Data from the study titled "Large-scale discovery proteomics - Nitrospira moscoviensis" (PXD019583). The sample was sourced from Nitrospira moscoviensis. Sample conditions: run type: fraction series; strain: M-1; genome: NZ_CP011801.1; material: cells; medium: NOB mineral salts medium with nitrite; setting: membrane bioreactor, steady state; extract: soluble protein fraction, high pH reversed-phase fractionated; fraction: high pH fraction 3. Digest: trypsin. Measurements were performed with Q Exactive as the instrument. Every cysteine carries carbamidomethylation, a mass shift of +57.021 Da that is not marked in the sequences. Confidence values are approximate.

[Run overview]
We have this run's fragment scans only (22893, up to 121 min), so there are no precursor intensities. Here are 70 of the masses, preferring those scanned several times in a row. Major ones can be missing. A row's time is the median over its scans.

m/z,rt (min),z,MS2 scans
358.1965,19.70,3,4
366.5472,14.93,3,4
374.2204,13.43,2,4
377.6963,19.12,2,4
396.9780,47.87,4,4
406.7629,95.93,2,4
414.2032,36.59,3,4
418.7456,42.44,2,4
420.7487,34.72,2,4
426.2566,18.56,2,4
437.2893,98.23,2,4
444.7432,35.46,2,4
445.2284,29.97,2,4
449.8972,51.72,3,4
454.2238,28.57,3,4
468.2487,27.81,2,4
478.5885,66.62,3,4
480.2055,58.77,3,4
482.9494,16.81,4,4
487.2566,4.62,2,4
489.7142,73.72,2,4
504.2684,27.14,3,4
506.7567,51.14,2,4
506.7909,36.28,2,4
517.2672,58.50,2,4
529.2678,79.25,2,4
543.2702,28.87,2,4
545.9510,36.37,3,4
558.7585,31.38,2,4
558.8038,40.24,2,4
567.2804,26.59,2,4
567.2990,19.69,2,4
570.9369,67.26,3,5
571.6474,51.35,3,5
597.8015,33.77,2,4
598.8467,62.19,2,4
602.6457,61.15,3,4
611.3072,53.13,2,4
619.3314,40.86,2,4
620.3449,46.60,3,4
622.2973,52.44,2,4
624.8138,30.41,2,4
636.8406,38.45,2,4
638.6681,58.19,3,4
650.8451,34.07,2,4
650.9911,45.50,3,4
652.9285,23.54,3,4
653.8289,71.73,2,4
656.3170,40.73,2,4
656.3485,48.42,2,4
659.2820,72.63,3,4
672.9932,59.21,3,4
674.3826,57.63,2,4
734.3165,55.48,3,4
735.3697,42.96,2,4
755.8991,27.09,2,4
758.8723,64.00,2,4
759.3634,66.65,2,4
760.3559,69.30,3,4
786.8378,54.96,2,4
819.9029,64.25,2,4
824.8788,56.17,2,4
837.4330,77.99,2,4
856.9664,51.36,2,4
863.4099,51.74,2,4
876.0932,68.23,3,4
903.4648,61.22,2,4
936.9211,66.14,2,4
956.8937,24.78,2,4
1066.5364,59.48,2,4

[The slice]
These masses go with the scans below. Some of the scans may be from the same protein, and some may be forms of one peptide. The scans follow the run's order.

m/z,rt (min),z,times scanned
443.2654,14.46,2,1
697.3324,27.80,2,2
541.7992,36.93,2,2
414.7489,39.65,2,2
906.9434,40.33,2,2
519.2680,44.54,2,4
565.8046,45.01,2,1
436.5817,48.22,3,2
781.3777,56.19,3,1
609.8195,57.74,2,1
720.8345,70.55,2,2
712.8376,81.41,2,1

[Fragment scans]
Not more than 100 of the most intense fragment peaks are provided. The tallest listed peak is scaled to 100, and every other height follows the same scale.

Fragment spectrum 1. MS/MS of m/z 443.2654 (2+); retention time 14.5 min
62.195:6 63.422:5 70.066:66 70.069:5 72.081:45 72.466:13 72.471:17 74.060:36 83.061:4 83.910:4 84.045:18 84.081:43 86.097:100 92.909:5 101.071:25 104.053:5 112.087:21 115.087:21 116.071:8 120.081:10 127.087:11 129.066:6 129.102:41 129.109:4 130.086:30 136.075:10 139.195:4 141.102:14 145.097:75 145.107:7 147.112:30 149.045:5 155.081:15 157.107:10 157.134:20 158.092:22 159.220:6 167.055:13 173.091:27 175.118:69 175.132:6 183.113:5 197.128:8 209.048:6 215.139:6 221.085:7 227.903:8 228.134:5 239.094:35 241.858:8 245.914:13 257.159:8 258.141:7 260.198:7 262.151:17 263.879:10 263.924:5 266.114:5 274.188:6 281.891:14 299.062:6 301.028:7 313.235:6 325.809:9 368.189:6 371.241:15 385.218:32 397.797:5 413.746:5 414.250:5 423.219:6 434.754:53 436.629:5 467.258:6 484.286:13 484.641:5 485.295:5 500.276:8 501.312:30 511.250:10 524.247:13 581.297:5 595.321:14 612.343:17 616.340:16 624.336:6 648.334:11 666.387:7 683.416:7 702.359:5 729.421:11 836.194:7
Sequences that fit:
* RLDVQVR 0.99
Source protein: Putative Molecular chaperone (NITMOv2_2007, A0A0K2GC51)
Identified fragments: Imm-L/I (86.097), y1 (175.118), p-NH3^2 (434.754), Imm-V (72.081), b3 (385.218), y4 (501.312), Imm-Q (101.071), y1-NH3 (158.092), Imm-R-NH3 (112.087), Imm-Q-NH3 (84.045), b5 (612.343), y5 (616.340), b5-NH3 (595.321), b4 (484.286), y6 (729.421), y1-H2O (157.107), y2-NH3 (257.159), y2 (274.188), b4-NH3 (467.258), b3-NH3 (368.189)

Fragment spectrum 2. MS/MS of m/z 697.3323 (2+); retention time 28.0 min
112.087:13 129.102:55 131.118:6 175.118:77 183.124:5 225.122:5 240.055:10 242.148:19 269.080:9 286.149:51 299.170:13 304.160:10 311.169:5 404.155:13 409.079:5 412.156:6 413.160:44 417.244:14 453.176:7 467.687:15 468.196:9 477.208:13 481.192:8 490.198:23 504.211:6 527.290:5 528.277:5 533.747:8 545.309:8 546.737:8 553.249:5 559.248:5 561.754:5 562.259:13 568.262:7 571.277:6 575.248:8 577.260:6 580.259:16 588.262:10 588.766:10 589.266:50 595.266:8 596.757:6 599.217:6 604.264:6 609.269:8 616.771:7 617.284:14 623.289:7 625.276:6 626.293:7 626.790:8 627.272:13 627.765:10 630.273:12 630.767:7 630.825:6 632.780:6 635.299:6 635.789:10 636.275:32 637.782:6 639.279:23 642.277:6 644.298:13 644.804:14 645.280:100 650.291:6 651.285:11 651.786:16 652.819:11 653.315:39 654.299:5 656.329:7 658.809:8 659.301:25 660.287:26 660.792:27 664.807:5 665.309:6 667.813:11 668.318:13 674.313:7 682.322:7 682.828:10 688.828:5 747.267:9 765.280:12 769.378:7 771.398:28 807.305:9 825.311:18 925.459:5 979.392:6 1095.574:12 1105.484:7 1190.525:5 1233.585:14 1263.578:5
Sequences that fit: no peptide assigned

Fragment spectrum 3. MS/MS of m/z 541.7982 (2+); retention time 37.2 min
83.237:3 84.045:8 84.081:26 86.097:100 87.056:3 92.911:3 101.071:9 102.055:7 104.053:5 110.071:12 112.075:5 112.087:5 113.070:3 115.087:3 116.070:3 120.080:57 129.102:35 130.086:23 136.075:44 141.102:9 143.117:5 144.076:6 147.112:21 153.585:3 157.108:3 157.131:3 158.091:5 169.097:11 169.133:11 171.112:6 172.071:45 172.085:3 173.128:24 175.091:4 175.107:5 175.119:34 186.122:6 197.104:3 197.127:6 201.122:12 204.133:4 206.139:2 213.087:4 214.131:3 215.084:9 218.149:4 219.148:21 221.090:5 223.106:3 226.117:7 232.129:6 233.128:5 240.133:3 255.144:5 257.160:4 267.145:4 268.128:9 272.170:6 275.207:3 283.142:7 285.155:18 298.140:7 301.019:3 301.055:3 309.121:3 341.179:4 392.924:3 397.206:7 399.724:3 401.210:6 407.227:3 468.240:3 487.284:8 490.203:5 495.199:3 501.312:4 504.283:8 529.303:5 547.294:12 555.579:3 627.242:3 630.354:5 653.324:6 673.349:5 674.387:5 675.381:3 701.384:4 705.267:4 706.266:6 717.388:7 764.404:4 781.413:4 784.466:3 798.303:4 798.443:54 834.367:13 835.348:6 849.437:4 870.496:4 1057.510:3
Sequences that fit:
* NGIPAEVINR 0.99
Source protein: Methyltransferase FkbM domain-containing protein (NITMOv2_3503, A0A0K2GG09)
Identified fragments: Imm-L/I (86.097), y7 (798.443), b2 (172.071), y1 (175.119), b3 (285.155), b3-NH3 (268.128), Imm-E-H2O (84.045), int. PAEV (397.206), Imm-E (102.055), int. PAE (298.140), a2 (144.076), y5 (630.354), y1-NH3 (158.091), Imm-R-NH3 (112.087), b3-H2O (267.145), y7-NH3 (781.413), a3 (257.160), y4 (501.312), y6 (701.384), y7^2 (399.724), y1-H2O (157.108), a1 (87.056)

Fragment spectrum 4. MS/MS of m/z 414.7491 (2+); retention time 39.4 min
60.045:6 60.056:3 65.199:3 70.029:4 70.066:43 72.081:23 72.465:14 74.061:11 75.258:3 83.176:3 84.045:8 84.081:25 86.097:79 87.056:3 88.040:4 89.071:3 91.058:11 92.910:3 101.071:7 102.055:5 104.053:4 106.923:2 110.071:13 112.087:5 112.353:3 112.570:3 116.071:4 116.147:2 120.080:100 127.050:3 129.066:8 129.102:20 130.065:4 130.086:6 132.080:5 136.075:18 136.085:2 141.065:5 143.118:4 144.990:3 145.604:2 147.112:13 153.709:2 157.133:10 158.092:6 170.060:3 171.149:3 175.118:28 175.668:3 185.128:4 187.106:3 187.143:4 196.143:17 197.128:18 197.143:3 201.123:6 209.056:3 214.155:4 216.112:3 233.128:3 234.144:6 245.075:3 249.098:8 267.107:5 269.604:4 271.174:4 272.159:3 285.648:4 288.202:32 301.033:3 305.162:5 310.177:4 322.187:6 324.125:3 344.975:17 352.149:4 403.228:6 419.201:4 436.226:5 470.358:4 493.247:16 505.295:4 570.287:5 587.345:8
Sequences that fit:
* QIALDLR 0.30
Source protein: Uncharacterized protein (NITMOv2_2499, A0A0K2GEA4), if the peptide is right
Identified fragments: Imm-L/I (86.097), y2 (288.202), y1 (175.118), Imm-Q-NH3 (84.045), y5 (587.345), a1 (101.071), y1-NH3 (158.092), y3 (403.228), Imm-R-NH3 (112.087), Imm-D (88.040), a2 (214.155), y2-NH3 (271.174)

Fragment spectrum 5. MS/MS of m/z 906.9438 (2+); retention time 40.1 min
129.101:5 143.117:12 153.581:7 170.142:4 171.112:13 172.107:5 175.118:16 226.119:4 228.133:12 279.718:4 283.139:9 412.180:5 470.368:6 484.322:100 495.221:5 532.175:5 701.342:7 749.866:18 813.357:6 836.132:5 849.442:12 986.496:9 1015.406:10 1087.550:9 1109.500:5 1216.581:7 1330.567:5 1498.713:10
Sequences that fit:
* AVGSPGQETHYSDPLVR 0.99
Source protein: Methyltransferase FkbM domain-containing protein (NITMOv2_3503, A0A0K2GG09)
Identified fragments: y4 (484.322), y13^2 (749.866), y1 (175.118), b2 (171.112), b3 (228.133), a2 (143.117), y7 (849.442), y13 (1498.713), int. PGQ (283.139), y9 (1087.550), y8 (986.496), y12^2 (701.342), y10 (1216.581), b11-H2O (1109.500), int. PGQE (412.180)

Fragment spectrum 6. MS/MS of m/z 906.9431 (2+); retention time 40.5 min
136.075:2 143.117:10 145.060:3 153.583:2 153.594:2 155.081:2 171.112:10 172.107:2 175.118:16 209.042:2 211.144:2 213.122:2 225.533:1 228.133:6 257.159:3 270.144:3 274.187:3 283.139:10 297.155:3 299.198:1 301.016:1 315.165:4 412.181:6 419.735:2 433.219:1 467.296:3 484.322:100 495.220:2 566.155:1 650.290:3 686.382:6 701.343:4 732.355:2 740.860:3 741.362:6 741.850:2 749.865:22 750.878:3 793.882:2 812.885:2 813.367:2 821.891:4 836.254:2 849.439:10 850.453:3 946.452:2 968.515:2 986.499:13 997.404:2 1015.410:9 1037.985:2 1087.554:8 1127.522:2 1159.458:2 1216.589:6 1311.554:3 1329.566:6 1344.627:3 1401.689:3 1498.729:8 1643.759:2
The same precursor as scan 5 and at about the same time. The peaks in common include that scan's y4, y7, y8, y9, y10, y12^2, y13 and y13^2.
Sequences that fit:
* AVGSPGQETHYSDPLVR 0.99
Source protein: Methyltransferase FkbM domain-containing protein (NITMOv2_3503, A0A0K2GG09)
Identified fragments: y4 (484.322), y13^2 (749.865), y1 (175.118), y8 (986.499), a2 (143.117), y7 (849.439), b2 (171.112), int. PGQ (283.139), y13 (1498.729), y9 (1087.554), y10 (1216.589), b13 (1329.566), y6 (686.382), b3 (228.133), int. PGQE (412.181), y13-NH3^2 (741.362), b4 (315.165), y15^2 (821.891), y12^2 (701.343), y4-NH3 (467.296), int. PGQETH (650.290), y12 (1401.689), y2-NH3 (257.159), b13-H2O (1311.554), int. GS (145.060), y13-H2O^2 (740.860), b4-H2O (297.155), y2 (274.187), int. PG (155.081), b11 (1127.522), y15-H2O^2 (812.885), int. PL (211.144), Imm-Y (136.075)

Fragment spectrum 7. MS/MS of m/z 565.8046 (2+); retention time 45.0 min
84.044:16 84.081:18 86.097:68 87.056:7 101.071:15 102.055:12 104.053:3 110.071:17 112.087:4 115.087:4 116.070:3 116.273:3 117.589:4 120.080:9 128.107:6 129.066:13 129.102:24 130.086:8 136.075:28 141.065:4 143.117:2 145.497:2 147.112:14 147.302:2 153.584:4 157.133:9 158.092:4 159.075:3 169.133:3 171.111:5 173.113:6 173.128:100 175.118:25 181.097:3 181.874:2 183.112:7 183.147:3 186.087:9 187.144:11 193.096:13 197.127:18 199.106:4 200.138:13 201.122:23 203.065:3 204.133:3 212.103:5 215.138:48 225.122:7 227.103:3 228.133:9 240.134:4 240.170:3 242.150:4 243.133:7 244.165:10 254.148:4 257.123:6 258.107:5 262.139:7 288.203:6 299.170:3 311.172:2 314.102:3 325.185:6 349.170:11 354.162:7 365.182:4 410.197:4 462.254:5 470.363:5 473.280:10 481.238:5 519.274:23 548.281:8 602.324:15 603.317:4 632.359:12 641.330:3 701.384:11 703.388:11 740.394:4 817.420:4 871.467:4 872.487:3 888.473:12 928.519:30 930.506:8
Sequences that fit:
* EIANALGLSDK 0.99
Source protein: Transcriptional regulatory protein DevR (DosR) (devR, A0A0K2G6X7)
Identified fragments: Imm-L/I (86.097), a2 (215.138), y1-H2O (129.102), y5 (519.274), Imm-K-NH3 (84.081), Imm-E-H2O (84.044), y1 (147.112), a1 (102.055), y9 (888.473), y6 (632.359), y7 (703.388), y3 (349.170), y1-NH3 (130.086), Imm-N (87.056), y2 (262.139), b2-H2O (225.122), b2 (243.133), int. ANA (257.123), b5-H2O (481.238), y4 (462.254), b4-H2O (410.197), int. ALG (242.150), int. IAN (299.170)

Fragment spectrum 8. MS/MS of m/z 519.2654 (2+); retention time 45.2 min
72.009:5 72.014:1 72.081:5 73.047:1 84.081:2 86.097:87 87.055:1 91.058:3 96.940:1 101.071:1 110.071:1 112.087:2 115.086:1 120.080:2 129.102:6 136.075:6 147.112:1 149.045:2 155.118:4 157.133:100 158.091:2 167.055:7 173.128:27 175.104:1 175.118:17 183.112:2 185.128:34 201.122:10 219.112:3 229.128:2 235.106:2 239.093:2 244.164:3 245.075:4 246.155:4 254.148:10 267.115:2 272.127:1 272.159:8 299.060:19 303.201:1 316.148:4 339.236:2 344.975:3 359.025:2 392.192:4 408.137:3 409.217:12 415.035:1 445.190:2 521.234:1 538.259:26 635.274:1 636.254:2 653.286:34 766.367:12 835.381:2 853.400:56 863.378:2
Sequences that fit:
* ALSLDEYAR 0.99
Source protein: Methyltransferase FkbM domain-containing protein (NITMOv2_3503, A0A0K2GG09)
Identified fragments: a2 (157.133), Imm-L/I (86.097), y7 (853.400), b2 (185.128), y5 (653.286), int. LS-CO (173.128), y4 (538.259), y1 (175.118), y3 (409.217), y6 (766.367), b3-H2O (254.148), int. LS (201.122), b3 (272.159), Imm-Y (136.075), y3-NH3 (392.192), y2 (246.155), int. SLD (316.148), int. DE (245.075), int. DEY (408.137), a3 (244.164), y2-NH3 (229.128), int. SLDE (445.190), Imm-R-NH3 (112.087), int. YA (235.106), int. LS-H2O (183.112), y1-NH3 (158.091), y5-NH3 (636.254), y5-H2O (635.274), y4-NH3 (521.234)

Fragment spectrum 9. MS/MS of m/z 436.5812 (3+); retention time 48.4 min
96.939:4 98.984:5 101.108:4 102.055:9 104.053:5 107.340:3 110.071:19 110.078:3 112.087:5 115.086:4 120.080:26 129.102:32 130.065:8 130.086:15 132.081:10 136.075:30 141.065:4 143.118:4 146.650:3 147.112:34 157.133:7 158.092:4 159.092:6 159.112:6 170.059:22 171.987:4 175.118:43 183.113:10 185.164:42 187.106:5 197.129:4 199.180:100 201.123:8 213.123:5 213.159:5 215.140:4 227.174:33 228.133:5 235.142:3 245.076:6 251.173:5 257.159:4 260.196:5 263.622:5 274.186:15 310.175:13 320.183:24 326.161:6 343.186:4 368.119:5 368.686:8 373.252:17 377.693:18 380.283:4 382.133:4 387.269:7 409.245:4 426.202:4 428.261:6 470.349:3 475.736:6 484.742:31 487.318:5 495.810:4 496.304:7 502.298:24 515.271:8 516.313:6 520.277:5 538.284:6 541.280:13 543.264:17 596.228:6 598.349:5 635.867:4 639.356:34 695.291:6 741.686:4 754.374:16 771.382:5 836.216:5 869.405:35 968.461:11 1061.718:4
Sequences that fit:
* LLIVDDHEVVR 0.50
* LLLVDDHEVVR 0.50
The sequence fits with Ile and with Leu.
Source protein: Transcriptional regulatory protein DevR (DosR) (devR, A0A0K2G6X7)
Identified fragments (best match): a2 (199.180), y1 (175.118), int. IV-CO (185.164), y7 (869.405), y5 (639.356), b2 (227.174), y8^2 (484.742), y4 (502.298), y5^2 (320.183), Imm-H (110.071), y6^2 (377.693), y3 (373.252), y6 (754.374), y2 (274.186), y9^2 (541.280), y8 (968.461), Imm-E (102.055), y6-H2O^2 (368.686), y8-H2O^2 (475.736), int. DDH (368.119), Imm-R-NH3 (112.087), int. IV (213.159), y1-NH3 (158.092), y7-H2O^2 (426.202), int. DHE (382.133), y2-NH3 (257.159)

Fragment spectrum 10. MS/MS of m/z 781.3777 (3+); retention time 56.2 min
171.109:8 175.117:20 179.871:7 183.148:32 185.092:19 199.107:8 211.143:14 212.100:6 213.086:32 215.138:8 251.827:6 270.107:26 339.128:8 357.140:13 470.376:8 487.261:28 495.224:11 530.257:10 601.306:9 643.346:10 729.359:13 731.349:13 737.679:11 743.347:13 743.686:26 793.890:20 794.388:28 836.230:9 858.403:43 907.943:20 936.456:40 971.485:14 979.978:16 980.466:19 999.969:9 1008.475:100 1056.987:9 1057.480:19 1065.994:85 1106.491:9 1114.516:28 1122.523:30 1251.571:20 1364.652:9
Sequences that fit:
* LPDGSGVEACRDILEQNPNTR picked at isotope +1 0.99
Source protein: Transcriptional regulatory protein DevR (DosR) (devR, A0A0K2G6X7)
Identified fragments: y18^2 (1008.475), y19^2 (1065.994), y7 (858.403), y16^2 (936.456), a2 (183.148), int. PD (213.086), y20^2 (1114.516), y13^2 iso1 (794.388), y4 (487.261), int. PDG (270.107), y20^3 iso1 (743.686), y13^2 (793.890), y1 (175.117), y15^2 (907.943), y19-NH3^2 (1057.480), int. PD-CO (185.092), y17^2 (979.978), y8 (971.485), b2 (211.143), y20^3 (743.347), int. PDGS (357.140), y6 (729.359), y19-H2O^2 (1056.987), y5 (601.306), y18-NH3^2 (999.969), int. NP (212.100)

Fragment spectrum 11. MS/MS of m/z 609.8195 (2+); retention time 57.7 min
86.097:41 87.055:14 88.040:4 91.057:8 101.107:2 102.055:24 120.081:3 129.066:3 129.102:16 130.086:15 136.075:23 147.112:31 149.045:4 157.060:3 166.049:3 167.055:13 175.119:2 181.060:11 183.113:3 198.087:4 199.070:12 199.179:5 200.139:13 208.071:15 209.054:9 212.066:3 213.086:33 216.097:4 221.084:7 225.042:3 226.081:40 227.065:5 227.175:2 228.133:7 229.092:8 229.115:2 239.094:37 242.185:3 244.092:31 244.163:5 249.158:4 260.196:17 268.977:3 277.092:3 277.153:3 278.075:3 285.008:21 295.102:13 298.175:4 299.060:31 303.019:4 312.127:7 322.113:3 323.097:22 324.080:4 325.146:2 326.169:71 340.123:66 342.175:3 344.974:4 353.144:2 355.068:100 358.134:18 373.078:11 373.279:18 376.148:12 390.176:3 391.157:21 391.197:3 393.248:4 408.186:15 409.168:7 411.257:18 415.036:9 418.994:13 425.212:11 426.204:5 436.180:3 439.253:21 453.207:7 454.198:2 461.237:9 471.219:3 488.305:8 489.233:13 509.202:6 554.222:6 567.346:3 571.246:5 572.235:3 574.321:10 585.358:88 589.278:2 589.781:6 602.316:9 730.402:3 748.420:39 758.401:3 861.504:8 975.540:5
Sequences that fit:
* ENNLYPDLIK 0.99
Source protein: Methyltransferase FkbM domain-containing protein (NITMOv2_3503, A0A0K2GG09)
Identified fragments: y5 (585.358), int. PDL (326.169), b3-H2O (340.123), Imm-L/I (86.097), b2-H2O (226.081), y6 (748.420), b2 (244.092), y1 (147.112), a1 (102.055), Imm-Y (136.075), int. PDLI (439.253), y3 (373.279), b3 (358.134), y2 (260.196), y1-H2O (129.102), y1-NH3 (130.086), Imm-N (87.055), int. LYPD (489.233), int. YPD (376.148), y4 (488.305), y7 (861.504), b4-H2O (453.207), b2-NH3 (227.065), y8 (975.540), a2 (216.097), Imm-D (88.040), y5-H2O (567.346), b4 (471.219), int. NNL (342.175), int. NLY (391.197), y2-H2O (242.185), Imm-K (101.107)

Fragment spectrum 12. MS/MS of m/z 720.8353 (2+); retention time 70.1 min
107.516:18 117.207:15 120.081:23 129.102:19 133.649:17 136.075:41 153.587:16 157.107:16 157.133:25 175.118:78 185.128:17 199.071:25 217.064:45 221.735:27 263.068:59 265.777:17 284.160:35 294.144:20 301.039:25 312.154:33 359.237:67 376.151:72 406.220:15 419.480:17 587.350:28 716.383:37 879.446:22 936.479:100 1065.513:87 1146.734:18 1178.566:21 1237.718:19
Sequences that fit:
* M(+15.99)DIEGYELDALR 0.99
Source protein: Methyltransferase FkbM domain-containing protein (NITMOv2_3503, A0A0K2GG09)
Identified fragments: y8 (936.479), y9 (1065.513), y1 (175.118), b3 (376.151), y3 (359.237), b2 (263.068), Imm-Y (136.075), y6 (716.383), b3-CH4SO (312.154), y5 (587.350), int. AL-CO (157.133), b2-CH4SO (199.071), y7 (879.446), int. AL (185.128), y1-H2O (157.107)

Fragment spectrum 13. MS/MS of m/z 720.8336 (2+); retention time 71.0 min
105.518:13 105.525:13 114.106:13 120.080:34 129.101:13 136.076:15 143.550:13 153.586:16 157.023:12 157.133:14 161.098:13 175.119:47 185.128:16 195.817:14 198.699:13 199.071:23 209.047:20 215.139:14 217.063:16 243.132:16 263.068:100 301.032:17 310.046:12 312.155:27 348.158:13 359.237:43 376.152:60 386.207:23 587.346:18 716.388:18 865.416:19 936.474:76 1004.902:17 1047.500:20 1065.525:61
Same precursor as scan 12. Recurring here: scan 12's b2, b3, y1, y3, y5, y6, y8 and y9.
Sequences that fit:
* M(+15.99)DIEGYELDALR 0.99
Source protein: Methyltransferase FkbM domain-containing protein (NITMOv2_3503, A0A0K2GG09)
Identified fragments: b2 (263.068), y8 (936.474), y9 (1065.525), b3 (376.152), y1 (175.119), y3 (359.237), b3-CH4SO (312.155), b2-CH4SO (199.071), y9-H2O (1047.500), y5 (587.346), y6 (716.388), int. AL (185.128), int. IE (243.132), Imm-Y (136.076), int. AL-CO (157.133), int. IE-CO (215.139), a3 (348.158)

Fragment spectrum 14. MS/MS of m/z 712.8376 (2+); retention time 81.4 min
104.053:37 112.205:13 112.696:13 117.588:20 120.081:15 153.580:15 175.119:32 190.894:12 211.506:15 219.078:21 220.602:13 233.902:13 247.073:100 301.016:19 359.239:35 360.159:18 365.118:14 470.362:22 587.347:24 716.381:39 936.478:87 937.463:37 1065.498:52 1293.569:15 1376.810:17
Compared with scan 13, the neutral mass is about 15.99 Da lighter. Shared peaks include that scan's y1, y3, y5, y6 and y8. Moved by the same mass: scan 13's b2 to 247.073, b3 to 360.159.
Sequences that fit:
* MDIEGYELDALR 0.99
Source protein: Methyltransferase FkbM domain-containing protein (NITMOv2_3503, A0A0K2GG09)
Identified fragments: b2 (247.073), y8 (936.478), y6 (716.381), Imm-M (104.053), y3 (359.239), y1 (175.119), y5 (587.347), a2 (219.078), b3 (360.159)

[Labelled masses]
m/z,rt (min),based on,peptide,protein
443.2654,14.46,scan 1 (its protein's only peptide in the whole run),RLDVQVR,Putative Molecular chaperone (A0A0K2GC51) (rests on one peptide)
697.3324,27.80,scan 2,unlabelled,-
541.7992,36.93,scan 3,NGIPAEVINR,Methyltransferase FkbM domain-containing protein (A0A0K2GG09)
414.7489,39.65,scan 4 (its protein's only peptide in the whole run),QIALDLR (only a guess),"Uncharacterized protein (A0A0K2GEA4), if the peptide is right (rests on one peptide)"
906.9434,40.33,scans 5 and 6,AVGSPGQETHYSDPLVR,Methyltransferase FkbM domain-containing protein (A0A0K2GG09)
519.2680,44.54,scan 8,ALSLDEYAR,Methyltransferase FkbM domain-containing protein (A0A0K2GG09)
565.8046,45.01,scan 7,EIANALGLSDK,devR
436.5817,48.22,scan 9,LLIVDDHEVVR (I or L uncertain),devR
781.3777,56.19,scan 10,LPDGSGVEACRDILEQNPNTR picked at isotope +1,devR
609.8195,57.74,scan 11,ENNLYPDLIK,Methyltransferase FkbM domain-containing protein (A0A0K2GG09)
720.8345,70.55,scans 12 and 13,M(+15.99)DIEGYELDALR,Methyltransferase FkbM domain-containing protein (A0A0K2GG09)
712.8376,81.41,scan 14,MDIEGYELDALR,Methyltransferase FkbM domain-containing protein (A0A0K2GG09)

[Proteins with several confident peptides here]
- Scans 3, 5, 6, 8, 11, 12, 13 and 14: 5 peptides of Methyltransferase FkbM domain-containing protein (NITMOv2_3503, A0A0K2GG09). These scans cover residues 116-142 and 147-177 of its 232 residues.
- Scans 7, 9 and 10: 3 peptides of Transcriptional regulatory protein DevR (DosR) (devR, A0A0K2G6X7). These scans cover residues 11-21, 64-84 and 178-188 of its 218 residues.